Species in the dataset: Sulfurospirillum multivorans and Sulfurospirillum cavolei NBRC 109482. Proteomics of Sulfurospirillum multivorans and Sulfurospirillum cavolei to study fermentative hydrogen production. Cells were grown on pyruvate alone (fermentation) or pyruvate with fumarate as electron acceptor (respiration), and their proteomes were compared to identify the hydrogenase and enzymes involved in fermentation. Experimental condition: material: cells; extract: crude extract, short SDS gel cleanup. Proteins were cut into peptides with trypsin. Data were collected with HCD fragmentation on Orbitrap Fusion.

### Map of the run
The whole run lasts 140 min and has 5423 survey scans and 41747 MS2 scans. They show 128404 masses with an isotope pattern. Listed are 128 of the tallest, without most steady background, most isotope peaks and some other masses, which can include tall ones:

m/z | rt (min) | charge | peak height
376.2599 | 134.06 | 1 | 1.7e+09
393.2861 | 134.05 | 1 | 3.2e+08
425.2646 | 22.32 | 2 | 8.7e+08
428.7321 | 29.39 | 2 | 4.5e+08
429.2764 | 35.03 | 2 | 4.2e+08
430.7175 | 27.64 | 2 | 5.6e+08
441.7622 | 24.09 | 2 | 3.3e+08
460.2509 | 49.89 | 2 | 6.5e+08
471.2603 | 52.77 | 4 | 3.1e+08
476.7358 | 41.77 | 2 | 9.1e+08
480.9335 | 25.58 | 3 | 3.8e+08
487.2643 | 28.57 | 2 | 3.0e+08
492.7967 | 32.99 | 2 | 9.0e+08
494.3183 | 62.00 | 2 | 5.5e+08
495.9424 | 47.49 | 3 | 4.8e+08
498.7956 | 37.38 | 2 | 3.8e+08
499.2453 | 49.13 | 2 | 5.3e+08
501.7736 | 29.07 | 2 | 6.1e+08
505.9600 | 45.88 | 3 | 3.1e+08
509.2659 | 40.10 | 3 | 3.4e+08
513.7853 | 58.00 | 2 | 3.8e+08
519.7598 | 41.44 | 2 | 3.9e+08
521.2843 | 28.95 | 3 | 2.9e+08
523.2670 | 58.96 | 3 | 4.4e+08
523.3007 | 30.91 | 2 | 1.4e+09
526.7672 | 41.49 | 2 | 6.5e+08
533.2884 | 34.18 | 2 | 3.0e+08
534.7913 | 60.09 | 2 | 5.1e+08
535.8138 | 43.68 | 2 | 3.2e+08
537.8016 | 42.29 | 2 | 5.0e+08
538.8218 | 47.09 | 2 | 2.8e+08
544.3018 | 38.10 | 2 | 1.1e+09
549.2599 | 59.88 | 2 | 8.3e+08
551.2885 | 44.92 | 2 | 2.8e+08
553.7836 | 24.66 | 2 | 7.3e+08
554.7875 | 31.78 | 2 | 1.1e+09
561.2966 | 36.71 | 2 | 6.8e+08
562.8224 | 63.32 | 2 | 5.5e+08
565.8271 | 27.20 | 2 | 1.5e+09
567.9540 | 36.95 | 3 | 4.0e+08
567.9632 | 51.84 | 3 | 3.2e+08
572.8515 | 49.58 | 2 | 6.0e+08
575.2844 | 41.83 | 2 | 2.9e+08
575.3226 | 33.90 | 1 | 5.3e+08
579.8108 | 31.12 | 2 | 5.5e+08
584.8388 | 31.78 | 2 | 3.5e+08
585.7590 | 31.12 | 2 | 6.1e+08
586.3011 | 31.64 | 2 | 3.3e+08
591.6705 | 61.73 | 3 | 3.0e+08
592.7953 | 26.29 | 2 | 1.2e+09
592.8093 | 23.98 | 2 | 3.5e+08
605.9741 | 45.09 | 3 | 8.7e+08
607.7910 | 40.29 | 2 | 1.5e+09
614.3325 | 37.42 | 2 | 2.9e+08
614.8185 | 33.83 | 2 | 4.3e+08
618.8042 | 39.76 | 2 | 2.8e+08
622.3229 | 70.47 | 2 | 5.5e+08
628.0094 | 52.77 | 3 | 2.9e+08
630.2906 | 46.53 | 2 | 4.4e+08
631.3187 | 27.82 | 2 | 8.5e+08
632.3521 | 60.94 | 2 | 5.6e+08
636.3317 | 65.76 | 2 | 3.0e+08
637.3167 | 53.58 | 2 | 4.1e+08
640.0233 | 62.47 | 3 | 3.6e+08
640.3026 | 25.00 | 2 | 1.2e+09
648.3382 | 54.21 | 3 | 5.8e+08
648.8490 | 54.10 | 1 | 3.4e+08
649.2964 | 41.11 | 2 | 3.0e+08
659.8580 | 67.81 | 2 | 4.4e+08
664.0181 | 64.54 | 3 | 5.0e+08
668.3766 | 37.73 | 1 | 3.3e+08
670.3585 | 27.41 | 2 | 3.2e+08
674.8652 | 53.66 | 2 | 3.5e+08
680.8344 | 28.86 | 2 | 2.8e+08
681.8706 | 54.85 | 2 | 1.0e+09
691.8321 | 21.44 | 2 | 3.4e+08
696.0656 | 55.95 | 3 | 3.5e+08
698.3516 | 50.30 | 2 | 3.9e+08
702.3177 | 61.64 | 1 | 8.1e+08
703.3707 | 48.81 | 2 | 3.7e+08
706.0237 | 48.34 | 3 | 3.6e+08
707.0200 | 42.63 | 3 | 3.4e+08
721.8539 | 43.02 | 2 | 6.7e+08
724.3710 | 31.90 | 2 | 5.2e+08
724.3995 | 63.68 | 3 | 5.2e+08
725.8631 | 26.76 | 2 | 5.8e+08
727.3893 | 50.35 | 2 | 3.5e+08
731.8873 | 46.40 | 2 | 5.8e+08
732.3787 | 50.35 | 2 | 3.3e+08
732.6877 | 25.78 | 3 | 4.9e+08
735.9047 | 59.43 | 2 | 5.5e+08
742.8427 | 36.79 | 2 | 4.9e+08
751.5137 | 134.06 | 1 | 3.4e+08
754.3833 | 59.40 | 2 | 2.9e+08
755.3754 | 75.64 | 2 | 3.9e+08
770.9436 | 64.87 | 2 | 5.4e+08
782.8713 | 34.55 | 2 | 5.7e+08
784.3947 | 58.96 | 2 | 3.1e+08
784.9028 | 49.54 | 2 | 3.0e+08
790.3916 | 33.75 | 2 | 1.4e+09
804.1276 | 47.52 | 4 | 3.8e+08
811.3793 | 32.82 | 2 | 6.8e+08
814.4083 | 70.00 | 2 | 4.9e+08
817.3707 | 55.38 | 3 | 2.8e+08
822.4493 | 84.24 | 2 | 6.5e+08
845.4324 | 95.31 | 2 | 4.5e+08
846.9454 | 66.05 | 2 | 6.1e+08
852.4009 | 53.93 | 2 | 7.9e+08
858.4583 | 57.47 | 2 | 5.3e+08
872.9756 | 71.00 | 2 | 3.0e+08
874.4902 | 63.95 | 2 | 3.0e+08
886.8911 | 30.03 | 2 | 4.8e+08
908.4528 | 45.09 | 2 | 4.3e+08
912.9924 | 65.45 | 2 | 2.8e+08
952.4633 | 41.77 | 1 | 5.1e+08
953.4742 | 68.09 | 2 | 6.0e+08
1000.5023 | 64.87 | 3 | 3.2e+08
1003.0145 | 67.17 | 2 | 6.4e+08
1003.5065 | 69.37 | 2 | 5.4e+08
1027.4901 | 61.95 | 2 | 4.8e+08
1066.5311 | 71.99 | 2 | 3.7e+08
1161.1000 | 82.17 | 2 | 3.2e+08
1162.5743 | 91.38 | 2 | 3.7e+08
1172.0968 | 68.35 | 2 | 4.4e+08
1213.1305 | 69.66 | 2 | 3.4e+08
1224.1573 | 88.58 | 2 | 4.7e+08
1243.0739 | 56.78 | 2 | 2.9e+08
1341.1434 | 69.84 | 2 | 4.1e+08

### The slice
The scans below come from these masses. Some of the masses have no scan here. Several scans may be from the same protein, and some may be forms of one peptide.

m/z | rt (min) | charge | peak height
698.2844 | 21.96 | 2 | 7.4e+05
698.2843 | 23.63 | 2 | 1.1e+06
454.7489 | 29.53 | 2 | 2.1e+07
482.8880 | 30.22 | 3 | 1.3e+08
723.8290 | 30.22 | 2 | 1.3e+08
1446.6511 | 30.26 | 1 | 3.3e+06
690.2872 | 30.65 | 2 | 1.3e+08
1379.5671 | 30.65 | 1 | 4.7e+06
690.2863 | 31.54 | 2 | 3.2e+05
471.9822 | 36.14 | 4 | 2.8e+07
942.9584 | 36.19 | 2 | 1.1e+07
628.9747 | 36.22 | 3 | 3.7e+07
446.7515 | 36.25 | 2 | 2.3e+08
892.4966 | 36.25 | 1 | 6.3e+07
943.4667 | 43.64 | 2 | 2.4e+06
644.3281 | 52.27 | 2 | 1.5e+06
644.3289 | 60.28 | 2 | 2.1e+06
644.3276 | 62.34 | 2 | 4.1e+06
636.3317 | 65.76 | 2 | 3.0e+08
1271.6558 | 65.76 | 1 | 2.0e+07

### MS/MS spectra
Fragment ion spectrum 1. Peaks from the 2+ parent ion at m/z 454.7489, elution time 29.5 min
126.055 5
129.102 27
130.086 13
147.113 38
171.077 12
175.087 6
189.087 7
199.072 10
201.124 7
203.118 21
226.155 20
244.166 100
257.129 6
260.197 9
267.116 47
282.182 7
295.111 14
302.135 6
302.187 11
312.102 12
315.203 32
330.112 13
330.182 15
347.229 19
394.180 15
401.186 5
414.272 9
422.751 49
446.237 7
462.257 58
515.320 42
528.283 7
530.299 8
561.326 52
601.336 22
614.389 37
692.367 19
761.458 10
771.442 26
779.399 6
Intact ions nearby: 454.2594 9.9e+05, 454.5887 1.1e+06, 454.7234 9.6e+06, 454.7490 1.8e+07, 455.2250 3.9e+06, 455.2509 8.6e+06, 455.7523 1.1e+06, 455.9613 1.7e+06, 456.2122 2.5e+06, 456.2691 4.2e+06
Identified fragments: 244.166 y2; 422.751 parent-CH4SO++; 267.116 a2; 515.320 y5; 147.113 y1; 614.389 y6; 315.203 y3; 129.102 y1-H2O; 601.336 b6-CH4SO; 226.155 y2-H2O; 394.180 b3; 330.182 b3-CH4SO; 295.111 b2; 130.086 y1-NH3; 761.458 y7; 414.272 y4; 530.299 b5-CH4SO; 446.237 parent-NH3++; 201.124 int VT
Candidates, best first:
- M(+15.99)FVTVAPK (0.99)
Likely interfering peptide: ESMVDSIK, charge 2, m/z 454.72; its peaks: 260.197 y2; 347.229 y3; 462.257 y4; 561.326 y5; 692.367 y6; 779.399 y7

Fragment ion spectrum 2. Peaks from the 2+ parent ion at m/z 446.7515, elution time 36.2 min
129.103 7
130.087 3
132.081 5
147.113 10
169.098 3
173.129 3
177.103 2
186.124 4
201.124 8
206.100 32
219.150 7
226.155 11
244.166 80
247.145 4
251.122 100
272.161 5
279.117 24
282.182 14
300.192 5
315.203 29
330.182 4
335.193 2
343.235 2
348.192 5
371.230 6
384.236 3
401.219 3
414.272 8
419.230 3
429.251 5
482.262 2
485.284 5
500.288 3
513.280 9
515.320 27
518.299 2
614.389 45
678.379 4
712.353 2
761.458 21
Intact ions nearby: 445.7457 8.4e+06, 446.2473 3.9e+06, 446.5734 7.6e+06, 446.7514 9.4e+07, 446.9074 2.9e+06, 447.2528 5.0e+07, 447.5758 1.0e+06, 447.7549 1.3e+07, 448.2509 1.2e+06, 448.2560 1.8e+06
Compared with scan 1, this peptide measures about 15.99 Da lighter. The peaks in common include scan 1's y1, y2, y3, y4, y5, y6 and y7. Moved by the same mass: scan 1's b2 to 279.117.
Identified fragments: 251.122 a2; 244.166 y2; 614.389 y6; 315.203 y3; 515.320 y5; 279.117 b2; 761.458 y7; 282.182 int VTV-H2O; 226.155 y2-H2O; 147.113 y1; 201.124 int VT; 414.272 y4; 129.103 y1-H2O; 219.150 int FV-CO; 371.230 int VTVA; 272.161 int TVA; 300.192 int VTV; 348.192 int FVT; 330.182 int FVT-H2O; 247.145 int FV; 173.129 int VT-CO; 169.098 int AP; 130.087 y1-NH3
Candidates, best first:
- MFVTVAPK (0.99)
Likely interfering peptide: RINELTEFSTK, charge 3, m/z 446.57; its peaks: 335.193 y3; 384.236 b3; 482.262 y4; 513.280 b4; 712.353 y6

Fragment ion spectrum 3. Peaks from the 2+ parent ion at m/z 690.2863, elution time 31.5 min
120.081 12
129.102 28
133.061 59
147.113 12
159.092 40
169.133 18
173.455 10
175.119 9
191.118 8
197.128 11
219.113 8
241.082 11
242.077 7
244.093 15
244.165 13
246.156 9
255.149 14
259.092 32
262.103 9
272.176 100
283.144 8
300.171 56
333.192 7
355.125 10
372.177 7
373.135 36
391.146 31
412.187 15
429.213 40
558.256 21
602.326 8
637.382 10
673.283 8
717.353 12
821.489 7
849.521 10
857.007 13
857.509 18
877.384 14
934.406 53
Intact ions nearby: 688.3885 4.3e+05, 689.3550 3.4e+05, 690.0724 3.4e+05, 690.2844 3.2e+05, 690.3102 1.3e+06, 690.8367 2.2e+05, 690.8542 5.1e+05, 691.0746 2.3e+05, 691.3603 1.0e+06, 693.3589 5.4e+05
Identified fragments: 934.406 y8; 159.092 immonium W; 877.384 y7; 717.353 y6; 246.156 y2; 175.119 y1; 602.326 y5; 242.077 b3-H2O
Candidates, best first:
- GSDWGC(+57.02)DQEVAR (0.99)

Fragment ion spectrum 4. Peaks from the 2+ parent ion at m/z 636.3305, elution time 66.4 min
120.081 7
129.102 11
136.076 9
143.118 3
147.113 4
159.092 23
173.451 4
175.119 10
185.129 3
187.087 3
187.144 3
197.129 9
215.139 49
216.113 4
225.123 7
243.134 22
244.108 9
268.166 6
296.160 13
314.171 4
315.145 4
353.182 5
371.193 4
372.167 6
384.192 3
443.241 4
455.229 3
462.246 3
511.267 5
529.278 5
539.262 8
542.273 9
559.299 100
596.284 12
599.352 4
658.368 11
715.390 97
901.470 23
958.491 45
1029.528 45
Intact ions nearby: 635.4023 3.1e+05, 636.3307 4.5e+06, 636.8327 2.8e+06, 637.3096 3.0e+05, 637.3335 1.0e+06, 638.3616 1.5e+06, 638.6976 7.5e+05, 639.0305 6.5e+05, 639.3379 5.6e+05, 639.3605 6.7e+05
Identified fragments: 559.299 y4; 715.390 y6; 215.139 a2; 1029.528 y9; 958.491 y8; 159.092 immonium W; 901.470 y7; 243.134 b2; 296.160 b3-H2O; 596.284 b6-H2O; 658.368 y5; 175.119 y1; 542.273 y4-NH3; 197.129 int VP; 244.108 int GW; 539.262 b5-H2O; 225.123 b2-H2O; 372.167 int AGWG; 353.182 b4-H2O; 315.145 int AGW; 314.171 b3; 216.113 int GW-CO; 371.193 b4; 185.129 int LA; 462.246 y3
Candidates, best first:
- ELAGWGVPWTR (0.99)

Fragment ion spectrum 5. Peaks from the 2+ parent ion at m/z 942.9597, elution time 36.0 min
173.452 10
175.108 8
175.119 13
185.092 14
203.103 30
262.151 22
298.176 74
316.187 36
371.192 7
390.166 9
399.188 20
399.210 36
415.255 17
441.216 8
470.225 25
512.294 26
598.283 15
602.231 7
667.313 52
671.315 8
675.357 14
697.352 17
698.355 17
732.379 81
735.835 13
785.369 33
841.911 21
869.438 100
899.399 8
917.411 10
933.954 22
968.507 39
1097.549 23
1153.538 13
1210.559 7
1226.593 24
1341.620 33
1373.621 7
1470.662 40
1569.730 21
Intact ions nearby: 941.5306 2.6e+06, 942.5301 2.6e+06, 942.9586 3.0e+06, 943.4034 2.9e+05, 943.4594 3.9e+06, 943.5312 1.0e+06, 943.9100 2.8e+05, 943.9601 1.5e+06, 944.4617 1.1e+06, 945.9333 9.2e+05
Identified fragments: 869.438 y7; 732.379 y6; 298.176 b3-H2O; 1470.662 y12; 968.507 y8; 399.210 y3; 316.187 b3; 785.369 y13++; 1341.620 y11; 203.103 b2; 512.294 y4; 1226.593 y10; 1097.549 y9; 933.954 parent-H2O++; 262.151 y2; 1569.730 y13; 841.911 y14++; 415.255 b4; 185.092 b2-H2O; 675.357 y5; 735.835 y12++; 175.119 y1; 1153.538 b10; 917.411 b8; 671.315 y11++; 175.108 a2; 899.399 b8-H2O; 1210.559 b11; 1373.621 b12
Candidates, best first:
- TTIVEDEEVHGYIHSR (0.99)

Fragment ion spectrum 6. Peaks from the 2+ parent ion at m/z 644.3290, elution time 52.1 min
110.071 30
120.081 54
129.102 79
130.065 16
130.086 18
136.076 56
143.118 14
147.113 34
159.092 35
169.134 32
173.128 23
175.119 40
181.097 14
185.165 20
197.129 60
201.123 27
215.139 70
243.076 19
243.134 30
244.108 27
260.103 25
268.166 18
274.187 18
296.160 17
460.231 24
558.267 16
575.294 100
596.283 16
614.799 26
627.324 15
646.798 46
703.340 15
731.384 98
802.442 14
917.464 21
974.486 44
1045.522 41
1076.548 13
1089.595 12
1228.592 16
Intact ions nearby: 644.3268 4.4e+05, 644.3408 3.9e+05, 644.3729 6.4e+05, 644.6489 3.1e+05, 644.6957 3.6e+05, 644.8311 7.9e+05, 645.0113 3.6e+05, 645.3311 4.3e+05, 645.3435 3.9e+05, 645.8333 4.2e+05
Relative to scan 4, this peptide measures about 16.00 Da heavier. Recurring here: that scan's b2 and y1. Moved by the same mass: scan 4's y4 to 575.294, y6 to 731.384, y7 to 917.464, y8 to 974.486, y9 to 1045.522.
Identified fragments: 575.294 y4; 731.384 y6; 215.139 a2; 197.129 int VP; 974.486 y8; 1045.522 y9; 175.119 y1; 159.092 immonium W; 169.134 int VP-CO; 243.134 b2; 244.108 int GW; 460.231 y3-H2O; 917.464 y7; 296.160 b3-H2O; 596.283 b6-H2O; 558.267 y4-NH3
Candidates, best first:
- ELAGWGVPW(+15.99)TR (0.65)
- ELAGWGVP(+15.99)WTR (0.05)
The site of the modification is ambiguous.

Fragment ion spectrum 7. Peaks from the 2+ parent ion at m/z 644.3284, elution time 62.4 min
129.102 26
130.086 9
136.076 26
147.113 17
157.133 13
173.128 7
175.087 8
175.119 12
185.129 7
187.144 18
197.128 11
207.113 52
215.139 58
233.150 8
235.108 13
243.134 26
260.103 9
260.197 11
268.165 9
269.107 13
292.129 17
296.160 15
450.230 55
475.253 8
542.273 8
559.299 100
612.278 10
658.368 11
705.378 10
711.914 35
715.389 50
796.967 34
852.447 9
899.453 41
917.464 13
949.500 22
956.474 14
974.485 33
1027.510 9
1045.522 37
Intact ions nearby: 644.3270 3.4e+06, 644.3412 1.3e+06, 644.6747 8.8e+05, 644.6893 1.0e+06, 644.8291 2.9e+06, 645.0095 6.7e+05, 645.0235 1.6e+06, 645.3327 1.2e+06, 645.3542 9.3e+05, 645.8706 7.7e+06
Against scan 4, the neutral mass is about 16.00 Da heavier. Shared peaks include scan 4's b2, y1, y4, y5 and y6. Shifted by that mass: scan 4's y7 to 917.464, y8 to 974.485, y9 to 1045.522.
Identified fragments: 559.299 y4; 215.139 a2; 450.230 y7-H2O++; 715.389 y6; 899.453 y7-H2O; 1045.522 y9; 974.485 y8; 243.134 b2; 296.160 b3-H2O; 956.474 y8-H2O; 157.133 int LA-CO; 917.464 y7; 175.119 y1; 197.128 int VP; 658.368 y5; 612.278 b6-H2O; 1027.510 y9-H2O; 260.103 int GW(+15.99); 542.273 y4-NH3; 185.129 int LA
Candidates, best first:
- ELAGW(+15.99)GVPWTR (0.90)

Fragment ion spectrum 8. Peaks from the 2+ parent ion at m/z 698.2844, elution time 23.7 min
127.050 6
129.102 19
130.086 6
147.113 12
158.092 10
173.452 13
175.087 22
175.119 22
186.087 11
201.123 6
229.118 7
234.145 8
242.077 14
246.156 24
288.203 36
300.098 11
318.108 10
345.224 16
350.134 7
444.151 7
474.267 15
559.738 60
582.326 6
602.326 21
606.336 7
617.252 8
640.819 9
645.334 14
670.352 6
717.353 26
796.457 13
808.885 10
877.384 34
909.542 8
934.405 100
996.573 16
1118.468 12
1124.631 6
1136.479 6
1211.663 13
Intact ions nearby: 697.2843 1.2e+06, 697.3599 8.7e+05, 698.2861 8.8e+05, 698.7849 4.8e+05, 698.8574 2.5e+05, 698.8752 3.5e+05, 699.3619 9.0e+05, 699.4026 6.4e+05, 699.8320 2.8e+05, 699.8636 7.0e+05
Relative to scan 3, the neutral mass is about 16.00 Da heavier. Shared peaks include scan 3's y1, y2, y5, y6, y7 and y8.
Identified fragments: 934.405 y8; 559.738 y9-H2O++; 877.384 y7; 717.353 y6; 246.156 y2; 175.119 y1; 602.326 y5; 345.224 y3; 474.267 y4; 242.077 b3-H2O; 1118.468 y9-H2O; 158.092 y1-NH3; 318.108 int DW(+15.99); 617.252 y10-H2O++; 444.151 b4-H2O; 229.118 int EV; 1136.479 y9; 127.050 b2-H2O; 201.123 int EV-CO
Candidates, best first:
- GSDW(+15.99)GC(+57.02)DQEVAR (0.90)

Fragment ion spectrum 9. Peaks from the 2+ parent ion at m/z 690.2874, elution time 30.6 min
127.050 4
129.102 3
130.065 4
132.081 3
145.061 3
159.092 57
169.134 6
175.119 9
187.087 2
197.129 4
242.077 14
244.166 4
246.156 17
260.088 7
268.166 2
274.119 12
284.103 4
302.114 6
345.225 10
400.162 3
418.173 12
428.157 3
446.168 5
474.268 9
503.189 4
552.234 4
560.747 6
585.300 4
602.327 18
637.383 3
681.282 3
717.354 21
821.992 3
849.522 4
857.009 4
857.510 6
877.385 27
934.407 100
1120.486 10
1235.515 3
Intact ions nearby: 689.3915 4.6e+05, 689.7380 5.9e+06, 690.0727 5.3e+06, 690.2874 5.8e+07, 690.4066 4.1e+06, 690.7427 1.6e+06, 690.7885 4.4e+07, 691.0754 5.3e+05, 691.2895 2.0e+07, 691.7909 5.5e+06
Same precursor as scan 3. The peaks in common include scan 3's y1, y2, y5, y6, y7 and y8.
Identified fragments: 934.407 y8; 159.092 immonium W; 877.385 y7; 717.354 y6; 602.327 y5; 246.156 y2; 242.077 b3-H2O; 274.119 int DW-CO; 418.173 a4; 1120.486 y9; 345.225 y3; 175.119 y1; 474.268 y4; 260.088 b3; 560.747 y9++; 302.114 int DW; 446.168 b4; 503.189 b5; 127.050 b2-H2O; 552.234 y9-NH3++; 585.300 y5-NH3; 681.282 parent-H2O++; 145.061 b2; 1235.515 y10; 428.157 b4-H2O
Candidates, best first:
- GSDWGC(+57.02)DQEVAR (0.99)

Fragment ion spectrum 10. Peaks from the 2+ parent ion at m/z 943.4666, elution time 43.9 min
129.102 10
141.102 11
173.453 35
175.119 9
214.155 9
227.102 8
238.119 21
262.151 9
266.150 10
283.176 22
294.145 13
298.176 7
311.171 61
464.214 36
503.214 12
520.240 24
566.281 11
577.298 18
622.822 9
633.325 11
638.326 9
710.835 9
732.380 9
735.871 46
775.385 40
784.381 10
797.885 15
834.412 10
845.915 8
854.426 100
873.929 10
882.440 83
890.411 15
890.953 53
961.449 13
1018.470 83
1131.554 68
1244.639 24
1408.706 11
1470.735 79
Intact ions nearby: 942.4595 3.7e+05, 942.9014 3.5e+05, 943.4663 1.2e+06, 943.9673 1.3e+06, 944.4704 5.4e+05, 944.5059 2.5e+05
Identified fragments: 262.151 y2; 175.119 y1; 732.380 y6; 298.176 b3-H2O
Candidates, best first:
- TTIVEDEEVHGYIHSR via the M+1 peak (0.45)

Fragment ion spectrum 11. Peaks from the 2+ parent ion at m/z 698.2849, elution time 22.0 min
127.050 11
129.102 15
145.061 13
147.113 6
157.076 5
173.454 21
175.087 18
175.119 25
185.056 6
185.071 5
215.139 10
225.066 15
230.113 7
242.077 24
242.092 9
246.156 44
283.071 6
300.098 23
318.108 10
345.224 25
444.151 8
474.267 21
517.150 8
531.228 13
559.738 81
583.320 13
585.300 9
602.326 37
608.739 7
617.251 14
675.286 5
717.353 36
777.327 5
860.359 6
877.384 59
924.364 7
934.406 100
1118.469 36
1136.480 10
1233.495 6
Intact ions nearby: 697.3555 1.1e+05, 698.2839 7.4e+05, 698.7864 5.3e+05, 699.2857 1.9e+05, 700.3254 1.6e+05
The same precursor as scan 8, but 2 min earlier. Shared peaks include that scan's y2, y3, y4, y5, y6, y7, y8 and y9.
Identified fragments: 934.406 y8; 559.738 y9-H2O++; 877.384 y7; 246.156 y2; 602.326 y5; 1118.469 y9-H2O; 717.353 y6; 175.119 y1; 345.224 y3; 242.077 b3-H2O; 474.267 y4; 617.251 y10-H2O++; 145.061 b2; 127.050 b2-H2O; 1136.480 y9; 318.108 int DW(+15.99); 585.300 y5-NH3; 444.151 b4-H2O; 1233.495 y10-H2O; 860.359 y7-NH3
Candidates, best first:
- GSDW(+15.99)GC(+57.02)DQEVAR (0.90)

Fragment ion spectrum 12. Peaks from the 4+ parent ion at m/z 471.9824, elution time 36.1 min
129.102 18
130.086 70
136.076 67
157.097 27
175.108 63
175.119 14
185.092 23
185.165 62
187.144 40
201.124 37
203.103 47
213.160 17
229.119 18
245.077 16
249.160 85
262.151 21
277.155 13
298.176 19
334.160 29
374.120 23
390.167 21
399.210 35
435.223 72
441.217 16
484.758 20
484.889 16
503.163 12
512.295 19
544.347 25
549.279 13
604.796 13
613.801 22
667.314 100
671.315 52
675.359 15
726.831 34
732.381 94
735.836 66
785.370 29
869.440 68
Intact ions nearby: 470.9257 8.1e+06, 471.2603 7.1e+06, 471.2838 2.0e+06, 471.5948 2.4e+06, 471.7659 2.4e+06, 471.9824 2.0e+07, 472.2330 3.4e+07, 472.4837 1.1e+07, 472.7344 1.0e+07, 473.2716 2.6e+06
The same neutral mass as scan 5, in a different charge state and at about the same time. The peaks in common include that scan's y3, y4, y5, y6, y7, y11++, y12++ and y13++.
Identified fragments: 732.381 y6; 249.160 int YI-CO; 435.223 y7++; 869.440 y7; 136.076 immonium Y; 735.836 y12++; 175.108 a2; 185.165 int IV-CO; 671.315 y11++; 203.103 b2; 201.124 int VE-CO; 399.210 y3; 726.831 y12-H2O++; 785.370 y13++; 185.092 b2-H2O; 374.120 int EDE; 613.801 y10++; 262.151 y2; 484.758 y8++; 512.295 y4; 298.176 b3-H2O; 229.119 int VE; 213.160 int IV; 245.077 int ED; 675.359 y5; 175.119 y1; 549.279 y9++; 277.155 int YI; 604.796 y10-H2O++; 503.163 int EDEE
Candidates, best first:
- TTIVEDEEVHGYIHSR (0.99)

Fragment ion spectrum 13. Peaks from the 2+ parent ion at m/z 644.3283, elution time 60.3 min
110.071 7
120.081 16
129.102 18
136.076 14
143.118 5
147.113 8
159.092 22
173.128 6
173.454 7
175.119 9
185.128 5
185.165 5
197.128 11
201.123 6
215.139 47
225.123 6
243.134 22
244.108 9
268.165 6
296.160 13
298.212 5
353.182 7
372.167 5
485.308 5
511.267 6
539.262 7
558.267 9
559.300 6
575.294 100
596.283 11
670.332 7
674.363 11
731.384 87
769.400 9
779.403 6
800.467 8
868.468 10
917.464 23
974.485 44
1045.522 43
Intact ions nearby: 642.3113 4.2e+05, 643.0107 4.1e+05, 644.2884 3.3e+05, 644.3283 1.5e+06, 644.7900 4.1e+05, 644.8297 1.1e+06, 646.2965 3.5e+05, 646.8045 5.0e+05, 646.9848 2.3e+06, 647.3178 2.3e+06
The same precursor as scan 7, but 2 min earlier. A modification may sit on another residue here, which would move the fragments between the two sites. The peaks in common include that scan's b2, y1, y7, y8 and y9.
Identified fragments: 575.294 y4; 731.384 y6; 215.139 a2; 974.485 y8; 1045.522 y9; 917.464 y7; 243.134 b2; 159.092 immonium W; 296.160 b3-H2O; 596.283 b6-H2O; 674.363 y5; 197.128 int VP; 558.267 y4-NH3; 175.119 y1; 244.108 int GW; 539.262 b5-H2O; 353.182 b4-H2O; 225.123 b2-H2O; 185.128 int LA; 372.167 int AGWG
Candidates, best first:
- ELAGWGVPW(+15.99)TR (0.65)
- ELAGWGVP(+15.99)WTR (0.05)
The site of the modification is ambiguous.

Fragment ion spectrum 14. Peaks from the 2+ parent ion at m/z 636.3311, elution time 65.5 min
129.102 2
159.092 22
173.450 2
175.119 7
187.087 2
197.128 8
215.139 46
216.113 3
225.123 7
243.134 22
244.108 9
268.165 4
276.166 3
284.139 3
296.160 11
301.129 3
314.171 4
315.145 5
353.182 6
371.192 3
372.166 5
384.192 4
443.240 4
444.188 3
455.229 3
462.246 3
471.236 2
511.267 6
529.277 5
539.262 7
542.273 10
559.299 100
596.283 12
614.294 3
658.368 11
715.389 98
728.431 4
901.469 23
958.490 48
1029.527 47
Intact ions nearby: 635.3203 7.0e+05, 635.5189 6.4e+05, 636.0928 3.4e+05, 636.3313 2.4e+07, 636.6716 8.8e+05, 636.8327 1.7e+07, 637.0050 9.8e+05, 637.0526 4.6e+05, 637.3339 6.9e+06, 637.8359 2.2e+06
Same precursor as scan 4. Recurring here: that scan's y1, y3, y4, y5, y6, y7, y8 and y9.
Identified fragments: 559.299 y4; 715.389 y6; 958.490 y8; 1029.527 y9; 215.139 a2; 901.469 y7; 243.134 b2; 159.092 immonium W; 596.283 b6-H2O; 296.160 b3-H2O; 658.368 y5; 542.273 y4-NH3; 244.108 int GW; 197.128 int VP; 225.123 b2-H2O; 539.262 b5-H2O; 175.119 y1; 353.182 b4-H2O; 372.166 int AGWG; 315.145 int AGW; 314.171 b3; 216.113 int GW-CO; 301.129 int GWG; 276.166 y2; 284.139 int PW; 371.192 b4; 614.294 b6; 462.246 y3; 471.236 y8-NH3++
Candidates, best first:
- ELAGWGVPWTR (0.99)

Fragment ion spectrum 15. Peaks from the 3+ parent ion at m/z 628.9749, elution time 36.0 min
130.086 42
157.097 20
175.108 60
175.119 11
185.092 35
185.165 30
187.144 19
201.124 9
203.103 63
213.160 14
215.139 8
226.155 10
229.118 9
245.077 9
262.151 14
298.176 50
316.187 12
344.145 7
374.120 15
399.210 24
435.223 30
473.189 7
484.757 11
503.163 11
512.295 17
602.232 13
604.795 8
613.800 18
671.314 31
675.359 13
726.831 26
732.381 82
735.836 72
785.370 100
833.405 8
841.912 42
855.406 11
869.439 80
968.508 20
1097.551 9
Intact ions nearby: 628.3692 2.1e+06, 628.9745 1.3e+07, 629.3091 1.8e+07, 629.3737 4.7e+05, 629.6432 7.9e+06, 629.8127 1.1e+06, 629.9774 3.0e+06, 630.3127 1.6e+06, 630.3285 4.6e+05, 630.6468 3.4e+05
The same neutral mass as scan 5, in a different charge state and at about the same time. Shared peaks include scan 5's y6, y7, y8, y9, y11++, y12++, y13++ and y14++.
Identified fragments: 785.370 y13++; 732.381 y6; 869.439 y7; 735.836 y12++; 203.103 b2; 175.108 a2; 298.176 b3-H2O; 841.912 y14++; 185.092 b2-H2O; 671.314 y11++; 435.223 y7++; 185.165 int IV-CO; 726.831 y12-H2O++; 399.210 y3; 968.508 y8; 187.144 int TI-CO; 613.800 y10++; 512.295 y4; 374.120 int EDE; 262.151 y2; 213.160 int IV; 675.359 y5; 316.187 b3; 503.163 int EDEE; 175.119 y1; 484.757 y8++; 1097.551 y9; 245.077 int ED; 201.124 int VE-CO; 229.118 int VE; 833.405 y14-NH3++; 604.795 y10-H2O++; 215.139 int TI; 344.145 int VED; 473.189 int VEDE
Candidates, best first:
- TTIVEDEEVHGYIHSR (0.99)

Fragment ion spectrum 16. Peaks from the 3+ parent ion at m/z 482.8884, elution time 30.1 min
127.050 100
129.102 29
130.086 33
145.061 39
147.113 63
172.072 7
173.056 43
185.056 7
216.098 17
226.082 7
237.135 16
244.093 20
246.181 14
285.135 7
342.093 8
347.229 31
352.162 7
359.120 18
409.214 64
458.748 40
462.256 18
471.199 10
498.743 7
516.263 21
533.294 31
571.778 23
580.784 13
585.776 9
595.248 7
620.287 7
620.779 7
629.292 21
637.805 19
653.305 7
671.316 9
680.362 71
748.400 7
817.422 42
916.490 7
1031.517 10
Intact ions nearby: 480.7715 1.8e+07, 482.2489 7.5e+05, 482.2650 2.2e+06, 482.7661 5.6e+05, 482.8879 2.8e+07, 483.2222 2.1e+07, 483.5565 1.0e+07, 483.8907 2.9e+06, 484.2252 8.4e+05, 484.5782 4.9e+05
Identified fragments: 680.362 y6; 409.214 y7++; 147.113 y1; 173.056 b2; 817.422 y7; 458.748 y8++; 145.061 a2; 130.086 y1-NH3; 533.294 y5; 347.229 y3; 129.102 y1-H2O; 571.778 y10-H2O++; 629.292 y11-NH3++; 516.263 y9++; 244.093 int NE; 637.805 y11++; 359.120 int DNE; 462.256 y4; 216.098 int NE-CO; 237.135 int VH; 246.181 y2; 580.784 y10++; 471.199 int HFAD; 1031.517 y9; 916.490 y8; 352.162 int DVH; 226.082 int NE-H2O; 285.135 int HF
Candidates, best first:
- GDNEDVHFADTVK (0.99)

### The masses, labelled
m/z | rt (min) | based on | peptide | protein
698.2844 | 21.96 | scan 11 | GSDW(+15.99)GC(+57.02)DQEVAR | frdA
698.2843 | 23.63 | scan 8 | GSDW(+15.99)GC(+57.02)DQEVAR | frdA
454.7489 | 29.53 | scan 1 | M(+15.99)FVTVAPK | frdA
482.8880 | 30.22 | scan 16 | GDNEDVHFADTVK | frdA
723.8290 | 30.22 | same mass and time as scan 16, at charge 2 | GDNEDVHFADTVK | frdA
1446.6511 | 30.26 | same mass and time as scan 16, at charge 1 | GDNEDVHFADTVK | frdA
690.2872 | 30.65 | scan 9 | GSDWGC(+57.02)DQEVAR | frdA
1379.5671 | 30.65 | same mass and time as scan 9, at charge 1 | GSDWGC(+57.02)DQEVAR | frdA
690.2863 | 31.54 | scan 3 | GSDWGC(+57.02)DQEVAR | frdA
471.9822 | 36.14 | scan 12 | TTIVEDEEVHGYIHSR | frdA
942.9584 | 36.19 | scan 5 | TTIVEDEEVHGYIHSR | frdA
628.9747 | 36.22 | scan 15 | TTIVEDEEVHGYIHSR | frdA
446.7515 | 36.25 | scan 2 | MFVTVAPK | frdA
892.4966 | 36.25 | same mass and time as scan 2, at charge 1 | MFVTVAPK | frdA
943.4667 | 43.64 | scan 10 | TTIVEDEEVHGYIHSR via the M+1 peak (only a guess) | frdA, if the peptide is right
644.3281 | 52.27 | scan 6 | ELAGWGVPW(+15.99)TR (uncertain) | frdA, if the peptide is right
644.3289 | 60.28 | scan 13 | ELAGWGVPW(+15.99)TR (uncertain) | frdA, if the peptide is right
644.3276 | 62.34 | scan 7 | ELAGW(+15.99)GVPWTR | frdA
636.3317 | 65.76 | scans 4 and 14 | ELAGWGVPWTR | frdA
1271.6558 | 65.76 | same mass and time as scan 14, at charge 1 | ELAGWGVPWTR | frdA

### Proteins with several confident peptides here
- Scans 1, 2, 3, 4, 5, 7, 8, 9, 11, 12, 14, 15 and 16: 5 peptides of Fumarate reductase flavoprotein subunit (frdA, A0AA86AJI6). These scans cover residues 63-95, 99-109 and 124-139 of its 661 residues. Scans 6, 10 and 13 may belong here too.